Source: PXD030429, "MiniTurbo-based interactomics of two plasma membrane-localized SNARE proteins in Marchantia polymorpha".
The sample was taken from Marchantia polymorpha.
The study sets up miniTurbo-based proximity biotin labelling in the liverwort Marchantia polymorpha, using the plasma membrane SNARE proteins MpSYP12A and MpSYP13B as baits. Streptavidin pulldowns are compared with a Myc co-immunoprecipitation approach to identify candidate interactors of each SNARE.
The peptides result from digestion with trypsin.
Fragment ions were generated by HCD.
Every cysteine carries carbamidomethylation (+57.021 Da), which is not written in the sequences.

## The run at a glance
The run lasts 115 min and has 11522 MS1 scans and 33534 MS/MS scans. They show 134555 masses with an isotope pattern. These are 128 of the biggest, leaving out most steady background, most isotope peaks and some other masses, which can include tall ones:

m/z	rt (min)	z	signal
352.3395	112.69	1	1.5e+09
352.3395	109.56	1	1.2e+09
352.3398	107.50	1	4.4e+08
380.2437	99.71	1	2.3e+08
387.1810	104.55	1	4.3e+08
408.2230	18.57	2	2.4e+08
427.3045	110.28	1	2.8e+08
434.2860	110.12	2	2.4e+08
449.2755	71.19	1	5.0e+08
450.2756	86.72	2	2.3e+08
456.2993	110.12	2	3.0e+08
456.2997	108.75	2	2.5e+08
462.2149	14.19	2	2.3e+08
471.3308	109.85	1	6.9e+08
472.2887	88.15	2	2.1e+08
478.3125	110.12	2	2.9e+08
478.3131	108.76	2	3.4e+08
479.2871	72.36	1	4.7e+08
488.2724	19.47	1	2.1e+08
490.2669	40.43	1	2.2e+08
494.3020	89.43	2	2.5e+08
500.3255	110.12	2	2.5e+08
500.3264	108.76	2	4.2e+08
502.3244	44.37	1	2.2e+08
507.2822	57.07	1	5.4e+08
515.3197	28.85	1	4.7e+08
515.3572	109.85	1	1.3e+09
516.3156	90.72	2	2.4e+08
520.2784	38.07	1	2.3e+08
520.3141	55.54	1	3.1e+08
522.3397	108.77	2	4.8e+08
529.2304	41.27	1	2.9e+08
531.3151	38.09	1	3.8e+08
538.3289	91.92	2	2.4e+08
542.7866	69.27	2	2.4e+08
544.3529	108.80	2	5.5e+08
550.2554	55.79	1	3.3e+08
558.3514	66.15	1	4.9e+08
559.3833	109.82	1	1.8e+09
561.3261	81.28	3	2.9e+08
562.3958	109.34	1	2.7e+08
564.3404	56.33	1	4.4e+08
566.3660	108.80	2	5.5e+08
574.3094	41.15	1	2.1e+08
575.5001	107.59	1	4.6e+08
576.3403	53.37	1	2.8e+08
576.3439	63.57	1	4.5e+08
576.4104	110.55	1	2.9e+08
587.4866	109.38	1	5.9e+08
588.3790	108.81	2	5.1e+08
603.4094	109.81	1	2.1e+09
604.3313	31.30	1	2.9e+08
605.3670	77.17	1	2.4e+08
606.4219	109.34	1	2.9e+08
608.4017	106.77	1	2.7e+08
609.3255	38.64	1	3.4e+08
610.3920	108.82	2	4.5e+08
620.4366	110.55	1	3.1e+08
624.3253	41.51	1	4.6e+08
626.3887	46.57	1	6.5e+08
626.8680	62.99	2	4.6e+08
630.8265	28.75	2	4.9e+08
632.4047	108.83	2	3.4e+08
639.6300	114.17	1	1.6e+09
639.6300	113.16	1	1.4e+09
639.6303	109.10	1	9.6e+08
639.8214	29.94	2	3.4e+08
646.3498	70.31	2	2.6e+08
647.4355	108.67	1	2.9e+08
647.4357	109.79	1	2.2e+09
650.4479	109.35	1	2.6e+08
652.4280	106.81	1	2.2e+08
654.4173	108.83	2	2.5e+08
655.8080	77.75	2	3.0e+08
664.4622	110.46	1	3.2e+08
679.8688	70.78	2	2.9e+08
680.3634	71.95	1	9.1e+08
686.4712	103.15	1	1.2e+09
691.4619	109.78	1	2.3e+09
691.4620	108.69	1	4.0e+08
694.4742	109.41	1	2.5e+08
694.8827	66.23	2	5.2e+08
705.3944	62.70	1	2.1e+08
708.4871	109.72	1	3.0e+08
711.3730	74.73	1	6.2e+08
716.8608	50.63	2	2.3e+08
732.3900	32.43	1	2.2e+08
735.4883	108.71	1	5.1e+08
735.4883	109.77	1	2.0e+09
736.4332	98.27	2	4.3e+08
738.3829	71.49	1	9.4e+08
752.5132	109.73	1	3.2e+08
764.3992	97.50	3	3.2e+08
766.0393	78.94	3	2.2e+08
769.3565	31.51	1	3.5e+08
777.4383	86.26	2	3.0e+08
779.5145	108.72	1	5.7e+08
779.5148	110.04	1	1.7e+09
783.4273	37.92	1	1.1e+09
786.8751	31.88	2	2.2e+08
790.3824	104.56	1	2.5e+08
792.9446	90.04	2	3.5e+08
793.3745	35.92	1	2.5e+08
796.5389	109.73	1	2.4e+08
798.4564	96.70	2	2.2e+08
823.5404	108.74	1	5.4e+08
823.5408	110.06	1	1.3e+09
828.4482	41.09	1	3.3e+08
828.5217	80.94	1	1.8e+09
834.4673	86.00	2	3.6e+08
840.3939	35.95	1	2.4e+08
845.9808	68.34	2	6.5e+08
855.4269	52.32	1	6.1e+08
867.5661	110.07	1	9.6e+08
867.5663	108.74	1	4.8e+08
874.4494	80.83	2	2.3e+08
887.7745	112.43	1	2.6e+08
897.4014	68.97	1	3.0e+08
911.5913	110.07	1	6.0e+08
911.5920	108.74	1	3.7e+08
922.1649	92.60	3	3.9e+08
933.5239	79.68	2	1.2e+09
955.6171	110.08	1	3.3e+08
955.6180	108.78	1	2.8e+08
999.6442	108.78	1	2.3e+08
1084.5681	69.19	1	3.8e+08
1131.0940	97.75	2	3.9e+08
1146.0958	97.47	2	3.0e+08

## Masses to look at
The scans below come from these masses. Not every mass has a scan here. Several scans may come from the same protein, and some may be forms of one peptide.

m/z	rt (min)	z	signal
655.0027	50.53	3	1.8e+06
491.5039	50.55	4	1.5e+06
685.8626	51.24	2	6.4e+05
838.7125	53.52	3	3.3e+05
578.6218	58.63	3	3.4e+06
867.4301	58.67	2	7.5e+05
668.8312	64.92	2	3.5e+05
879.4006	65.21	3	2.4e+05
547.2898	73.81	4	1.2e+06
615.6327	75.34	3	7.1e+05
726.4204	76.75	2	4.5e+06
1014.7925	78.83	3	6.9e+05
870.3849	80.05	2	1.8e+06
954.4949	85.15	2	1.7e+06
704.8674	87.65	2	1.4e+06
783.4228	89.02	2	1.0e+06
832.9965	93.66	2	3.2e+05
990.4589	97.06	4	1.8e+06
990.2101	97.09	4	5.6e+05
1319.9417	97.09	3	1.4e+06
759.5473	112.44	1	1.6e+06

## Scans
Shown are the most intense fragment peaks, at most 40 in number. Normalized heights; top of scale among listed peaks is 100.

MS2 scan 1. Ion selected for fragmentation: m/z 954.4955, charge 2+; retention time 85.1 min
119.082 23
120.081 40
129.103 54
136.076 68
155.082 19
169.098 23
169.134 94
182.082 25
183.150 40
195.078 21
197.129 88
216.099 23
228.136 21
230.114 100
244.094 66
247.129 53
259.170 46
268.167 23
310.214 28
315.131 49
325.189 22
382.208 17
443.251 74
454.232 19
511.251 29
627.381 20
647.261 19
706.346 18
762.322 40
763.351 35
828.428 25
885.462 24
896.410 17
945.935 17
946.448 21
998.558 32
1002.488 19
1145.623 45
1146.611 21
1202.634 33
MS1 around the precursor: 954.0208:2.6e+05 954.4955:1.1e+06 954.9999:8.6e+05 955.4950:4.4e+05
Matches:
- TQIGKVEEIFGPINEAY, confident
Source protein: H/ACA ribonucleoprotein complex subunit (AXG93_2931s1510, A0A176VVS4)
Assigned peaks:
119.082 23 ?
120.081 40 imm. F
129.103 54 ?
136.076 68 imm. Y
155.082 19 ?
169.098 23 ?
169.134 94 ?
182.082 25 y1
183.150 40 ?
195.078 21 ?
197.129 88 ?
216.099 23 ?
228.136 21 ?
230.114 100 b2
244.094 66 ?
247.129 53 ?
259.170 46 ?
268.167 23 internal-GPI
310.214 28 ?
315.131 49 internal-NEA
325.189 22 b3-H2O
382.208 17 b4-H2O
443.251 74 ?
454.232 19 internal-PINE
511.251 29 ?
627.381 20 b6
647.261 19 ?
706.346 18 y6
762.322 40 ?
763.351 35 y7
828.428 25 b15^2+
885.462 24 b8
896.410 17 ?
945.935 17 ?
946.448 21 ?
998.558 32 b9
1002.488 19 ?
1145.623 45 b10
1146.611 21 ?
1202.634 33 b11

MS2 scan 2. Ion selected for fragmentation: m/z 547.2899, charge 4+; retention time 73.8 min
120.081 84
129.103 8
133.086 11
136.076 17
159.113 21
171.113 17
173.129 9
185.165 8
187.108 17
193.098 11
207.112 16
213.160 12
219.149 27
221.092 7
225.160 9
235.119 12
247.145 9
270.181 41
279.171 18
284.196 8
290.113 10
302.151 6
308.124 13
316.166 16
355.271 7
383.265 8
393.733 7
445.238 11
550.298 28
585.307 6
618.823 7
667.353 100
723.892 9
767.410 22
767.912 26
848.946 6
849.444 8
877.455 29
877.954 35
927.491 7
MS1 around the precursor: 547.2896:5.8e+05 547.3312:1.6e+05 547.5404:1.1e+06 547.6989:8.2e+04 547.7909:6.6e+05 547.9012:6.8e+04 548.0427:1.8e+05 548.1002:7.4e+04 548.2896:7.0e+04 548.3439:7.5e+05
Matches:
- VSFVGYSIPHPSEERVNLR, confident
Source protein: DNA-directed RNA polymerases I and III subunit RPAC2 (AXG93_1847s1170, A0A176VIN6)
Assigned peaks:
120.081 84 imm. F
129.103 8 ?
133.086 11 ?
136.076 17 imm. Y
159.113 21 a2
171.113 17 ?
173.129 9 ?
185.165 8 ?
187.108 17 b2
193.098 11 internal-GY-CO
207.112 16 ?
213.160 12 ?
219.149 27 internal-FV-CO
221.092 7 internal-GY
225.160 9 ?
235.119 12 internal-PH
247.145 9 internal-FV
270.181 41 ?
279.171 18 ?
284.196 8 ?
290.113 10 internal-GYS-H2O
302.151 6 ?
308.124 13 internal-GYS
316.166 16 b3-H2O
355.271 7 ?
383.265 8 ?
393.733 7 y6^2+
445.238 11 y11^3+
550.298 28 y9^2+
585.307 6 y15^3+
618.823 7 y10^2+
667.353 100 y11^2+
723.892 9 y12^2+
767.410 22 y13^2+
767.912 26 y13^2+ 13C
848.946 6 y14^2+
849.444 8 y14^2+ 13C
877.455 29 y15^2+
877.954 35 y15^2+ 13C
927.491 7 ?

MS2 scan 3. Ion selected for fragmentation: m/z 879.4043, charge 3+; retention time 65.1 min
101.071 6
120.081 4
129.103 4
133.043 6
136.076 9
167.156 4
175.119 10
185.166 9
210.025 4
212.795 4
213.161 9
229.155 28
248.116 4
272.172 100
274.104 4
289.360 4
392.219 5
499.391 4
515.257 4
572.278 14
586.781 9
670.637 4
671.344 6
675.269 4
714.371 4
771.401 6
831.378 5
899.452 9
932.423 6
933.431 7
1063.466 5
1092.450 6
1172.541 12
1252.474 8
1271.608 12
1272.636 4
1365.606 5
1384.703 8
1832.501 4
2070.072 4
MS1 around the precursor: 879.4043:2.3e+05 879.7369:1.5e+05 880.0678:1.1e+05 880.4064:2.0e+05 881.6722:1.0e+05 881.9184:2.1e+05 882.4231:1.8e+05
Matches:
- ATEREIAQSADVICCTCVGAGDPR, confident
Source protein: Helicase ATP-binding domain-containing protein (Mp_1g01200, A0AAF6AK87)
Assigned peaks:
101.071 6 imm. Q
120.081 4 ?
129.103 4 ?
133.043 6 imm. C(cam)
136.076 9 ?
167.156 4 ?
175.119 10 y1
185.166 9 ?
210.025 4 ?
212.795 4 ?
213.161 9 ?
229.155 28 ?
248.116 4 ?
272.172 100 y2
274.104 4 internal-SAD
289.360 4 ?
392.219 5 ?
499.391 4 ?
515.257 4 y5
572.278 14 y6
586.781 9 b11^2+
670.637 4 ?
671.344 6 y7
675.269 4 ?
714.371 4 ?
771.401 6 b7
831.378 5 y8
899.452 9 b8
932.423 6 y9
933.431 7 ?
1063.466 5 ?
1092.450 6 y10
1172.541 12 b11
1252.474 8 y11
1271.608 12 b12
1272.636 4 ?
1365.606 5 ?
1384.703 8 b13
1832.501 4 ?
2070.072 4 ?

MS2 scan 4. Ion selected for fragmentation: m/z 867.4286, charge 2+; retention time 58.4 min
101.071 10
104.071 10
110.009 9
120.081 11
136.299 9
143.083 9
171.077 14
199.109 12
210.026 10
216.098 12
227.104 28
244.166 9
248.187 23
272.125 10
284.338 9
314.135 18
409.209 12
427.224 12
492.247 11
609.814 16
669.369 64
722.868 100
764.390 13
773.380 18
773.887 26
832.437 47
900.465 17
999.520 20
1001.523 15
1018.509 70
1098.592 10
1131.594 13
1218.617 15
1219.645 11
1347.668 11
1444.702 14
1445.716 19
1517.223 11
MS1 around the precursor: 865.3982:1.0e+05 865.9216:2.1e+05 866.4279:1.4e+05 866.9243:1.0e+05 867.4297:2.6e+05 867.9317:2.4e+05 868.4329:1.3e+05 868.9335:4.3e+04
Matches:
- TSTPESIWYGPDRPK, confident
Source protein: Chlorophyll a-b binding protein, chloroplastic (AXG93_2886s1110, A0A176WMR9)
Assigned peaks:
101.071 10 ?
104.071 10 ?
110.009 9 ?
120.081 11 ?
136.299 9 ?
143.083 9 ?
171.077 14 b2-H2O
199.109 12 internal-TP
210.026 10 ?
216.098 12 ?
227.104 28 internal-PE
244.166 9 y2
248.187 23 ?
272.125 10 b3-H2O
284.338 9 ?
314.135 18 internal-PES
409.209 12 ?
427.224 12 ?
492.247 11 ?
609.814 16 y10^2+
669.369 64 y6
722.868 100 y12^2+
764.390 13 y13-H2O^2+
773.380 18 y13^2+
773.887 26 y13^2+ 13C
832.437 47 y7
900.465 17 ?
999.520 20 ?
1001.523 15 ?
1018.509 70 y8
1098.592 10 ?
1131.594 13 y9
1218.617 15 y10
1219.645 11 ?
1347.668 11 y11
1444.702 14 y12
1445.716 19 y12 13C
1517.223 11 ?

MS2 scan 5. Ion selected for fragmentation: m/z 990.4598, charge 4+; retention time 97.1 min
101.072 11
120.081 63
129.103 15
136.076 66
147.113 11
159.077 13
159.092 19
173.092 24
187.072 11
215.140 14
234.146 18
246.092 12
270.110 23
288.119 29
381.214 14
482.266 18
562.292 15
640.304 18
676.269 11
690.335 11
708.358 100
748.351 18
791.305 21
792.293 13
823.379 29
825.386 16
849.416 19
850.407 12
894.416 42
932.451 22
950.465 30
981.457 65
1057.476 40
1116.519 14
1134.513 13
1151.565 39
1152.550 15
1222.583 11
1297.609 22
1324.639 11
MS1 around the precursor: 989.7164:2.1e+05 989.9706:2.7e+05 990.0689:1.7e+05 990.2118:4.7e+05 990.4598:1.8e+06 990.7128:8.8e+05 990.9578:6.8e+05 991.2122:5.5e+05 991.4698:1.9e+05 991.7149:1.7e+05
Matches:
- FLGPFSEATPSYLTGEFPGDYGWDTAGLSADPETFSK as its M+1 isotope, probable
Source protein: Chlorophyll a-b binding protein, chloroplastic (AXG93_2886s1110, A0A176WMR9)
Assigned peaks:
101.072 11 ?
120.081 63 imm. F
129.103 15 y1-H2O
136.076 66 imm. Y
147.113 11 y1
159.077 13 internal-TG
159.092 19 imm. W
173.092 24 internal-AT
187.072 11 internal-GE
215.140 14 internal-LT
234.146 18 y2
246.092 12 ?
270.110 23 internal-PGD
288.119 29 internal-SEA
381.214 14 y3
482.266 18 y4
562.292 15 internal-PSYLT
640.304 18 ?
676.269 11 ?
690.335 11 ?
708.358 100 y6
748.351 18 ?
791.305 21 ?
792.293 13 ?
823.379 29 y7
825.386 16 ?
849.416 19 b8
850.407 12 ?
894.416 42 y8
932.451 22 b9-H2O
950.465 30 b9
981.457 65 y9
1057.476 40 y20^2+
1116.519 14 ?
1134.513 13 ?
1151.565 39 y11
1152.550 15 ?
1222.583 11 y12
1297.609 22 b12
1324.639 11 ?

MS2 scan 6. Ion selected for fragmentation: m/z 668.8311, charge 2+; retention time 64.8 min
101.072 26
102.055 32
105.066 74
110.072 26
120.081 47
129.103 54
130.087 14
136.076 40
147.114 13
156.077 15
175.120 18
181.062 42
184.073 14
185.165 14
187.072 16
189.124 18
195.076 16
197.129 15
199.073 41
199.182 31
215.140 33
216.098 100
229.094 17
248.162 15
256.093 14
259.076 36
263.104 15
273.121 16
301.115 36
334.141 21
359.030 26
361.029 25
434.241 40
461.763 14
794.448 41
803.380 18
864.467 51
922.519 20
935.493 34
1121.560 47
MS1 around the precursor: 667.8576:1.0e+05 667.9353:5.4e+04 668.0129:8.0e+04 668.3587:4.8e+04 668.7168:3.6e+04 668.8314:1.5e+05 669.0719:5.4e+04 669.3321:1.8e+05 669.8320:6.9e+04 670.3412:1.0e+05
Matches:
- SQGEAPSFVWTK, confident
Source protein: Caprin-1 dimerization domain-containing protein (AXG93_3472s1110, A0A176WQA0)
Assigned peaks:
101.072 26 imm. Q
102.055 32 imm. E
105.066 74 ?
110.072 26 ?
120.081 47 imm. F
129.103 54 y1-H2O
130.087 14 y1-NH3
136.076 40 ?
147.114 13 y1
156.077 15 ?
175.120 18 ?
181.062 42 ?
184.073 14 ?
185.165 14 ?
187.072 16 ?
189.124 18 ?
195.076 16 ?
197.129 15 ?
199.073 41 b2-NH3
199.182 31 ?
215.140 33 ?
216.098 100 b2
229.094 17 ?
248.162 15 y2
256.093 14 b3-NH3
259.076 36 ?
263.104 15 ?
273.121 16 b3
301.115 36 ?
334.141 21 ?
359.030 26 ?
361.029 25 ?
434.241 40 y3
461.763 14 ?
794.448 41 ?
803.380 18 ?
864.467 51 y7
922.519 20 ?
935.493 34 y8
1121.560 47 y10

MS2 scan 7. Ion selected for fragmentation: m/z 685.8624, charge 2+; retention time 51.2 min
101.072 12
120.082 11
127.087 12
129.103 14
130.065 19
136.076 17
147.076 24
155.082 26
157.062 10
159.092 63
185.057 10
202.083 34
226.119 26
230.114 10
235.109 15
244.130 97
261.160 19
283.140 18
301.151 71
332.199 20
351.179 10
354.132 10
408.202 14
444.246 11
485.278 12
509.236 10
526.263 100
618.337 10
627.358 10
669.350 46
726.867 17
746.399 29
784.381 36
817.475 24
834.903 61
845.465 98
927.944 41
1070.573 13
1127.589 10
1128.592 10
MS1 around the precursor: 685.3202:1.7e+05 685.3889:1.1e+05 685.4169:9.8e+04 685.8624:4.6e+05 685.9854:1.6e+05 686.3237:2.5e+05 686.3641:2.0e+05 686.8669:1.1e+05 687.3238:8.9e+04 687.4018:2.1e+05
Matches:
- GGVHGPIGAVPQGPQ, confident
Source protein: Helicase ATP-binding domain-containing protein (Mp_1g01200, A0AAF6AK87)
Assigned peaks:
101.072 12 imm. Q
120.082 11 ?
127.087 12 internal-GP-CO
129.103 14 ?
130.065 19 ?
136.076 17 ?
147.076 24 y1
155.082 26 internal-GP
157.062 10 ?
159.092 63 ?
185.057 10 ?
202.083 34 ?
226.119 26 y2-H2O
230.114 10 ?
235.109 15 ?
244.130 97 y2
261.160 19 ?
283.140 18 y3-H2O
301.151 71 y3
332.199 20 ?
351.179 10 b4
354.132 10 ?
408.202 14 b5
444.246 11 ?
485.278 12 ?
509.236 10 y5-NH3
526.263 100 y5
618.337 10 b7
627.358 10 ?
669.350 46 ?
726.867 17 ?
746.399 29 b9
784.381 36 ?
817.475 24 a10
834.903 61 ?
845.465 98 b10
927.944 41 ?
1070.573 13 b12
1127.589 10 b13
1128.592 10 b13 13C

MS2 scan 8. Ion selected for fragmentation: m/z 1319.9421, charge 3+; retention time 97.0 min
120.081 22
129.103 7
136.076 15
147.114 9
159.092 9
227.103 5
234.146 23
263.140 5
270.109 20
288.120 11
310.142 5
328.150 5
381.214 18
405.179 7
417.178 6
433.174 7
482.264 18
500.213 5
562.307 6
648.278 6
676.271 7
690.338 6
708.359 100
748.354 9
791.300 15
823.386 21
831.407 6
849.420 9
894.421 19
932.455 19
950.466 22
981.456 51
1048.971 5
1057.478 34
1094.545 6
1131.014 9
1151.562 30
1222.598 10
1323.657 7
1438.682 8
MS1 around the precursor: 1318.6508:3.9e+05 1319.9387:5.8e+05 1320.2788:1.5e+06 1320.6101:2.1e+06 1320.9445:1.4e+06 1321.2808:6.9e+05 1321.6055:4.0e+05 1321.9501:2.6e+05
Matches:
- FLGPFSEATPSYLTGEFPGDYGWDTAGLSADPETFSK, confident
Source protein: Chlorophyll a-b binding protein, chloroplastic (AXG93_2886s1110, A0A176WMR9)
Assigned peaks:
120.081 22 imm. F
129.103 7 y1-H2O
136.076 15 imm. Y
147.114 9 y1
159.092 9 imm. W
227.103 5 internal-PE
234.146 23 y2
263.140 5 ?
270.109 20 internal-PGD
288.120 11 internal-SEA
310.142 5 internal-PET-H2O
328.150 5 internal-PET
381.214 18 y3
405.179 7 ?
417.178 6 internal-FPGD
433.174 7 internal-PGDY
482.264 18 y4
500.213 5 ?
562.307 6 b5
648.278 6 ?
676.271 7 ?
690.338 6 ?
708.359 100 y6
748.354 9 ?
791.300 15 ?
823.386 21 y7
831.407 6 b8-H2O
849.420 9 b8
894.421 19 y8
932.455 19 b9-H2O
950.466 22 b9
981.456 51 y9
1048.971 5 y20-NH3^2+
1057.478 34 y20^2+
1094.545 6 y10
1131.014 9 y21^2+
1151.562 30 y11
1222.598 10 y12
1323.657 7 y13
1438.682 8 y14

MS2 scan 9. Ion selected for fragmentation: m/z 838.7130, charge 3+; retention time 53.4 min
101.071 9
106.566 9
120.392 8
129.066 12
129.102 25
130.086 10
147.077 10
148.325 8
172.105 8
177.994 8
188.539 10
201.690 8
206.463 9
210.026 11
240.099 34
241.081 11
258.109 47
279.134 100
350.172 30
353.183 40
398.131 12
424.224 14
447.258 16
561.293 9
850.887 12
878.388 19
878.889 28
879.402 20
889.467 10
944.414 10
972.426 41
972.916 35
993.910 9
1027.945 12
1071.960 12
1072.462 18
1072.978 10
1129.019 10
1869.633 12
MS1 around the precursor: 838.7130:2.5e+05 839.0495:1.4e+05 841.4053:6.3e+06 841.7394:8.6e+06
Matches:
- EQIAQGMGESDYDISGRNDSNVK as its M+1 isotope, likely
- EQIAQGMGESDYDISGRN[Deamidated]DSNVK, unlikely
A deamidated peptide is hard to tell from a heavier isotope of the unmodified one.
Source protein: NPH3 domain-containing protein (AXG93_1513s1120, A0A176WCD9)
Assigned peaks (top candidate):
101.071 9 imm. Q
106.566 9 ?
120.392 8 ?
129.066 12 ?
129.102 25 y1-H2O
130.086 10 y1-NH3
147.077 10 ?
148.325 8 ?
172.105 8 y3-NH3^2+
177.994 8 ?
188.539 10 ?
201.690 8 ?
206.463 9 ?
210.026 11 ?
240.099 34 b2-H2O
241.081 11 b2-NH3
258.109 47 b2
279.134 100 ?
350.172 30 ?
353.183 40 b3-H2O
398.131 12 ?
424.224 14 b4-H2O
447.258 16 y4
561.293 9 ?
850.887 12 ?
878.388 19 y16^2+
878.889 28 y16^2+ 13C
879.402 20 ?
889.467 10 ?
944.414 10 b9
972.426 41 y18^2+
972.916 35 ?
993.910 9 ?
1027.945 12 y19-NH3^2+
1071.960 12 y20^2+
1072.462 18 y20^2+ 13C
1072.978 10 ?
1129.019 10 ?
1869.633 12 ?

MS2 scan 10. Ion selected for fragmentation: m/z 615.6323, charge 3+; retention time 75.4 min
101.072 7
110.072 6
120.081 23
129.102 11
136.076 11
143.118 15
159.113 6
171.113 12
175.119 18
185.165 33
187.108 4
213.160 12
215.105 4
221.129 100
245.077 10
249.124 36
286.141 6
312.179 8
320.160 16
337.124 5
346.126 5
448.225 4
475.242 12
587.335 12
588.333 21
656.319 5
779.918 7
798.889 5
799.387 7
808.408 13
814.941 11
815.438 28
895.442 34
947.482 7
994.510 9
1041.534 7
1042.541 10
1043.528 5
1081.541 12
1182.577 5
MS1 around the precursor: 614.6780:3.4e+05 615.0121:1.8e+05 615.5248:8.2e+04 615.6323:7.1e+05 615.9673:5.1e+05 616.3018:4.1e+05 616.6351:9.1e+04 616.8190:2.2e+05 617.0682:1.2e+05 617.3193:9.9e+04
Matches:
- TFAVDETSVSGYIYHR, confident
Source protein: Helicase ATP-binding domain-containing protein (Mp_1g01200, A0AAF6AK87)
Assigned peaks:
101.072 7 ?
110.072 6 imm. H
120.081 23 imm. F
129.102 11 ?
136.076 11 imm. Y
143.118 15 internal-AV-CO
159.113 6 internal-SV-CO
171.113 12 internal-AV
175.119 18 y1
185.165 33 ?
187.108 4 internal-SV
213.160 12 ?
215.105 4 internal-VD
221.129 100 a2
245.077 10 internal-DE
249.124 36 b2
286.141 6 internal-AVD
312.179 8 y2
320.160 16 b3
337.124 5 ?
346.126 5 internal-DET
448.225 4 y7^2+
475.242 12 y3
587.335 12 ?
588.333 21 y4
656.319 5 y11^2+
779.918 7 ?
798.889 5 y14^2+
799.387 7 y14^2+ 13C
808.408 13 y6
814.941 11 ?
815.438 28 ?
895.442 34 y7
947.482 7 ?
994.510 9 y8
1041.534 7 ?
1042.541 10 ?
1043.528 5 ?
1081.541 12 y9
1182.577 5 y10

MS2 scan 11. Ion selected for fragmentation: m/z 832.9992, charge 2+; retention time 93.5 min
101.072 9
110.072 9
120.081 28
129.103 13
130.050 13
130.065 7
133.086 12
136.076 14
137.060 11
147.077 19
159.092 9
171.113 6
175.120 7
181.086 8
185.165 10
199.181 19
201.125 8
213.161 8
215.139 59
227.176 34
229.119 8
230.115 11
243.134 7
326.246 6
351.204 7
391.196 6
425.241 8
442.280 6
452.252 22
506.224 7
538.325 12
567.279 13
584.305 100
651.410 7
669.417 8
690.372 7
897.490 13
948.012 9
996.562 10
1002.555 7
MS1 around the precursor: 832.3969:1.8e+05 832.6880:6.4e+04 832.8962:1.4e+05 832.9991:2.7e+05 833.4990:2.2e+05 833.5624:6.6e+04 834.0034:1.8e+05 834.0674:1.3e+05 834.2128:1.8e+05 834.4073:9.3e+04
Matches:
- ILVETIVSLLPPEKN, probable
Source protein: NPH3 domain-containing protein (AXG93_1513s1120, A0A176WCD9)
Assigned peaks:
101.072 9 ?
110.072 9 ?
120.081 28 ?
129.103 13 ?
130.050 13 ?
130.065 7 ?
133.086 12 ?
136.076 14 ?
137.060 11 ?
147.077 19 ?
159.092 9 ?
171.113 6 ?
175.120 7 ?
181.086 8 ?
185.165 10 ?
199.181 19 a2
201.125 8 ?
213.161 8 ?
215.139 59 ?
227.176 34 b2
229.119 8 ?
230.115 11 ?
243.134 7 ?
326.246 6 b3
351.204 7 ?
391.196 6 ?
425.241 8 ?
442.280 6 ?
452.252 22 internal-PPEK
506.224 7 ?
538.325 12 b5-H2O
567.279 13 y5-NH3
584.305 100 y5
651.410 7 b6-H2O
669.417 8 b6
690.372 7 ?
897.490 13 y8
948.012 9 ?
996.562 10 y9
1002.555 7 ?

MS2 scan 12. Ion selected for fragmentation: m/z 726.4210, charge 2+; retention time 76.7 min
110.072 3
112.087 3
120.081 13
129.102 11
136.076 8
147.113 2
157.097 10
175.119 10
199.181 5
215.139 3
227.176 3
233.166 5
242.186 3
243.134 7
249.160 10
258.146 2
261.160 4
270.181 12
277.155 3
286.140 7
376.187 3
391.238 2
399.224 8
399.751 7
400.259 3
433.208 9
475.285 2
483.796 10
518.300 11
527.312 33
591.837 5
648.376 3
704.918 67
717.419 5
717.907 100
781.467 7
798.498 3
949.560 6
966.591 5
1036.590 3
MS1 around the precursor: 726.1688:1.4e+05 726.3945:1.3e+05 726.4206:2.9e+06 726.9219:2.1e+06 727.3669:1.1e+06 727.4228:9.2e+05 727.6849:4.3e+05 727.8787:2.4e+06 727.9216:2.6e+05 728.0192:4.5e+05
Matches: none found

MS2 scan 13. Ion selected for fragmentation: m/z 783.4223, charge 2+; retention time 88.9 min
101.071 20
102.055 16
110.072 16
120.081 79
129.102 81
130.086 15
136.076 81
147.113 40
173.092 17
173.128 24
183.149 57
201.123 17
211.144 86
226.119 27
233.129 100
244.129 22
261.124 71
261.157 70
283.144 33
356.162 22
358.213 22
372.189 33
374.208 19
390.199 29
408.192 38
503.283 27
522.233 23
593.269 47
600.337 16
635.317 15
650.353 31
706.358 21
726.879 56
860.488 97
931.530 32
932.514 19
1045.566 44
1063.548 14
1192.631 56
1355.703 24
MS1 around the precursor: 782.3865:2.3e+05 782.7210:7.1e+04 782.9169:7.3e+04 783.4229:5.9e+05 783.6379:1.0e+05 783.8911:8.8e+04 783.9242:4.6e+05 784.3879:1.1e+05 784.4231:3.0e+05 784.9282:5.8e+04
Matches:
- IPYFNAPIFLENK, confident
Source protein: H/ACA ribonucleoprotein complex subunit (AXG93_2931s1510, A0A176VVS4)
Assigned peaks:
101.071 20 ?
102.055 16 imm. E
110.072 16 ?
120.081 79 imm. F
129.102 81 y1-H2O
130.086 15 y1-NH3
136.076 81 imm. Y
147.113 40 y1
173.092 17 ?
173.128 24 ?
183.149 57 a2
201.123 17 ?
211.144 86 b2
226.119 27 ?
233.129 100 internal-PY-CO
244.129 22 y2-NH3
261.124 71 internal-PY
261.157 70 y2
283.144 33 ?
356.162 22 ?
358.213 22 internal-PIF
372.189 33 y3-H2O
374.208 19 b3
390.199 29 y3
408.192 38 internal-PYF
503.283 27 y4
522.233 23 internal-PYFN
593.269 47 internal-PYFNA
600.337 16 internal-PIFLE
635.317 15 b5
650.353 31 y5
706.358 21 b6
726.879 56 y12^2+
860.488 97 y7
931.530 32 y8
932.514 19 ?
1045.566 44 y9
1063.548 14 ?
1192.631 56 y10
1355.703 24 y11

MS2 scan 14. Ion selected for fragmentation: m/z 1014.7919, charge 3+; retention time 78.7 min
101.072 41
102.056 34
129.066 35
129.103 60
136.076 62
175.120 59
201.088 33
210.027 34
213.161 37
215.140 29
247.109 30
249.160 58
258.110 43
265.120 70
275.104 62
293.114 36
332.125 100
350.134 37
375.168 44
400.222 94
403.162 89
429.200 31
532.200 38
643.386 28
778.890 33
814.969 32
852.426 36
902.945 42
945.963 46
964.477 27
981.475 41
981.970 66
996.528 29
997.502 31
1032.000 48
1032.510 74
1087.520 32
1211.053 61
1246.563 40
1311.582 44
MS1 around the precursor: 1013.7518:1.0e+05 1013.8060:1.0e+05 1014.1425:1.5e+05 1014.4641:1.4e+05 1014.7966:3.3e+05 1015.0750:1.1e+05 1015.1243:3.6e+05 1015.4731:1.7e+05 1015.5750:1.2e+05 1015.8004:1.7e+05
Matches:
- EYGAEADDQTASTFSLTEEDHTLGNALR as its M+1 isotope, probable
Source protein: DNA-directed RNA polymerases I and III subunit RPAC2 (AXG93_1847s1170, A0A176VIN6)
Assigned peaks:
101.072 41 imm. Q
102.056 34 a1
129.066 35 internal-GA
129.103 60 ?
136.076 62 imm. Y
175.120 59 y1
201.088 33 internal-AE
210.027 34 ?
213.161 37 ?
215.140 29 internal-LT
247.109 30 ?
249.160 58 ?
258.110 43 internal-GAE
265.120 70 a2
275.104 62 b2-H2O
293.114 36 b2
332.125 100 b3-H2O
350.134 37 b3
375.168 44 ?
400.222 94 ?
403.162 89 b4-H2O
429.200 31 ?
532.200 38 b5-H2O
643.386 28 y6
778.890 33 ?
814.969 32 ?
852.426 36 ?
902.945 42 ?
945.963 46 y17^2+
964.477 27 ?
981.475 41 y18^2+
981.970 66 y18^2+ 13C
996.528 29 y9
997.502 31 ?
1032.000 48 y19^2+
1032.510 74 y19^2+ 13C
1087.520 32 y20-NH3^2+
1211.053 61 y22^2+
1246.563 40 y23^2+
1311.582 44 ?

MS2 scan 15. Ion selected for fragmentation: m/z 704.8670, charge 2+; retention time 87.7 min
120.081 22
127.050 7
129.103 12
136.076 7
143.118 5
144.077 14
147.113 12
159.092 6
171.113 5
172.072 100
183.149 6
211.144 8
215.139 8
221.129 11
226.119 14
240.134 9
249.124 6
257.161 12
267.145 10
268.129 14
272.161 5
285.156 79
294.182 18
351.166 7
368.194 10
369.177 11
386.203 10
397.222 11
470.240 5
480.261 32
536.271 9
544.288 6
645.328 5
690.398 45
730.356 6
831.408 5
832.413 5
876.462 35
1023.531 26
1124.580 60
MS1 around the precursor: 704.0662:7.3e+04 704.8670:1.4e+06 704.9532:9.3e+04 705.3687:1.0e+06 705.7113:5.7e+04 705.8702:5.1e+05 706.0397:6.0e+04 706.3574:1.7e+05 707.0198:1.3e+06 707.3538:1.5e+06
Matches:
- NGITFGEPIWFK, confident
Source protein: Chlorophyll a-b binding protein, chloroplastic (AXG93_2886s1110, A0A176WMR9)
Assigned peaks:
120.081 22 imm. F
127.050 7 ?
129.103 12 y1-H2O
136.076 7 ?
143.118 5 internal-GI-CO
144.077 14 a2
147.113 12 y1
159.092 6 imm. W
171.113 5 internal-GI
172.072 100 b2
183.149 6 internal-PI-CO
211.144 8 internal-PI
215.139 8 internal-IT
221.129 11 internal-TF-CO
226.119 14 ?
240.134 9 ?
249.124 6 internal-TF
257.161 12 a3
267.145 10 b3-H2O
268.129 14 b3-NH3
272.161 5 internal-GIT
285.156 79 b3
294.182 18 y2
351.166 7 ?
368.194 10 b4-H2O
369.177 11 b4-NH3
386.203 10 b4
397.222 11 internal-PIW
470.240 5 ?
480.261 32 y3
536.271 9 ?
544.288 6 internal-PIWF
645.328 5 ?
690.398 45 y5
730.356 6 ?
831.408 5 ?
832.413 5 ?
876.462 35 y7
1023.531 26 y8
1124.580 60 y9

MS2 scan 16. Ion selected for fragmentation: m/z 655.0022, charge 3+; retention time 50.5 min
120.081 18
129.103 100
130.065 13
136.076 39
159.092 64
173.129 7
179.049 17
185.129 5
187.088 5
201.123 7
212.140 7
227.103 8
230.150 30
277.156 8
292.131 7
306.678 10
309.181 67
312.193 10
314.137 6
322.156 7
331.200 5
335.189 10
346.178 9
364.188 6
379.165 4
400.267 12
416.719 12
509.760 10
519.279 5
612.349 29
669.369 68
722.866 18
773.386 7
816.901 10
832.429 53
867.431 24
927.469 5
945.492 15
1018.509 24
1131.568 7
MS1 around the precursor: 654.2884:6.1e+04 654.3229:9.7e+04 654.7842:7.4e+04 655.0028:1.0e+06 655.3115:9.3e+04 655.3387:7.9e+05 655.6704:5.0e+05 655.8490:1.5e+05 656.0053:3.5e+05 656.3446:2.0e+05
Against scan 4, this peptide measures about 229.14 Da heavier. The peaks in common include that scan's y6, y7, y8, y12^2+ and y13^2+.
Matches:
- TKTSTPESIWYGPDRPK, confident
Source protein: Chlorophyll a-b binding protein, chloroplastic (AXG93_2886s1110, A0A176WMR9)
Assigned peaks:
120.081 18 ?
129.103 100 y1-H2O
130.065 13 ?
136.076 39 imm. Y
159.092 64 imm. W
173.129 7 internal-SI-CO
179.049 17 ?
185.129 5 ?
187.088 5 ?
201.123 7 internal-SI
212.140 7 b2-H2O
227.103 8 internal-PE
230.150 30 b2
277.156 8 ?
292.131 7 ?
306.678 10 y5^2+
309.181 67 ?
312.193 10 ?
314.137 6 internal-PES
322.156 7 ?
331.200 5 b3
335.189 10 y6^2+
346.178 9 ?
364.188 6 b7-H2O^2+
379.165 4 ?
400.267 12 y3
416.719 12 y7^2+
509.760 10 y8^2+
519.279 5 b5
612.349 29 y5
669.369 68 y6
722.866 18 y12^2+
773.386 7 y13^2+
816.901 10 y14^2+
832.429 53 y7
867.431 24 y15^2+
927.469 5 b9-H2O
945.492 15 b9
1018.509 24 y8
1131.568 7 b10

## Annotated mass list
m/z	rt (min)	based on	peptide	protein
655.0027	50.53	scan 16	TKTSTPESIWYGPDRPK	Chlorophyll a-b binding protein, chloroplastic (A0A176WMR9)
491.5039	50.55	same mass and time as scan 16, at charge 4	TKTSTPESIWYGPDRPK	Chlorophyll a-b binding protein, chloroplastic (A0A176WMR9)
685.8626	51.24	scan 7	GGVHGPIGAVPQGPQ	Helicase ATP-binding domain-containing protein (A0AAF6AK87)
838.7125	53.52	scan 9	EQIAQGMGESDYDISGRNDSNVK as its M+1 isotope (uncertain)	NPH3 domain-containing protein (A0A176WCD9)
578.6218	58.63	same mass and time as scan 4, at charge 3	TSTPESIWYGPDRPK	Chlorophyll a-b binding protein, chloroplastic (A0A176WMR9)
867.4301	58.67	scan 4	TSTPESIWYGPDRPK	Chlorophyll a-b binding protein, chloroplastic (A0A176WMR9)
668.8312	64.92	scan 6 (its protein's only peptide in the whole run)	SQGEAPSFVWTK	Caprin-1 dimerization domain-containing protein (A0A176WQA0) (rests on one peptide)
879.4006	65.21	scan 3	ATEREIAQSADVICCTCVGAGDPR	Helicase ATP-binding domain-containing protein (A0AAF6AK87)
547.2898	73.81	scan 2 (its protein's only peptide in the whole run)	VSFVGYSIPHPSEERVNLR	DNA-directed RNA polymerases I and III subunit RPAC2 (A0A176VIN6) (rests on one peptide)
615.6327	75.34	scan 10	TFAVDETSVSGYIYHR	Helicase ATP-binding domain-containing protein (A0AAF6AK87)
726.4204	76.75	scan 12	unlabelled	-
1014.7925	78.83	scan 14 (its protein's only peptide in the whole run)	EYGAEADDQTASTFSLTEEDHTLGNALR as its M+1 isotope	DNA-directed RNA polymerases I and III subunit RPAC2 (A0A176VIN6) (rests on one peptide)
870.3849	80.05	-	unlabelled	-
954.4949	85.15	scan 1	TQIGKVEEIFGPINEAY	H/ACA ribonucleoprotein complex subunit (A0A176VVS4)
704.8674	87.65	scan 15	NGITFGEPIWFK	Chlorophyll a-b binding protein, chloroplastic (A0A176WMR9)
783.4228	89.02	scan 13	IPYFNAPIFLENK	H/ACA ribonucleoprotein complex subunit (A0A176VVS4)
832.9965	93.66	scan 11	ILVETIVSLLPPEKN	NPH3 domain-containing protein (A0A176WCD9)
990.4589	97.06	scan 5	FLGPFSEATPSYLTGEFPGDYGWDTAGLSADPETFSK as its M+1 isotope	Chlorophyll a-b binding protein, chloroplastic (A0A176WMR9)
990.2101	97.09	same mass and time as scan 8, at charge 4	FLGPFSEATPSYLTGEFPGDYGWDTAGLSADPETFSK	Chlorophyll a-b binding protein, chloroplastic (A0A176WMR9)
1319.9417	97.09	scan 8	FLGPFSEATPSYLTGEFPGDYGWDTAGLSADPETFSK	Chlorophyll a-b binding protein, chloroplastic (A0A176WMR9)
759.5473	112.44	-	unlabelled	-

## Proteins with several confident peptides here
- Scans 1 and 13: 2 peptides of H/ACA ribonucleoprotein complex subunit (AXG93_2931s1510, A0A176VVS4). These scans cover residues 72-101 of its 285 residues.
- Scans 2 and 14: 2 peptides of DNA-directed RNA polymerases I and III subunit RPAC2 (AXG93_1847s1170, A0A176VIN6). These scans cover residues 6-33 and 42-60 of its 140 residues.
- Scans 3, 7 and 10: 3 peptides of Helicase ATP-binding domain-containing protein (Mp_1g01200, A0AAF6AK87). These scans cover residues 433-448, 607-630 and 1024-1038 of its 1266 residues.
- Scans 4, 5, 8, 15 and 16: 4 peptides of Chlorophyll a-b binding protein, chloroplastic (AXG93_2886s1110, A0A176WMR9). These scans cover residues 42-95 and 123-134 of its 267 residues.
- Scans 9 and 11: 2 peptides of NPH3 domain-containing protein (AXG93_1513s1120, A0A176WCD9). These scans cover residues 287-309 and 400-414 of its 743 residues.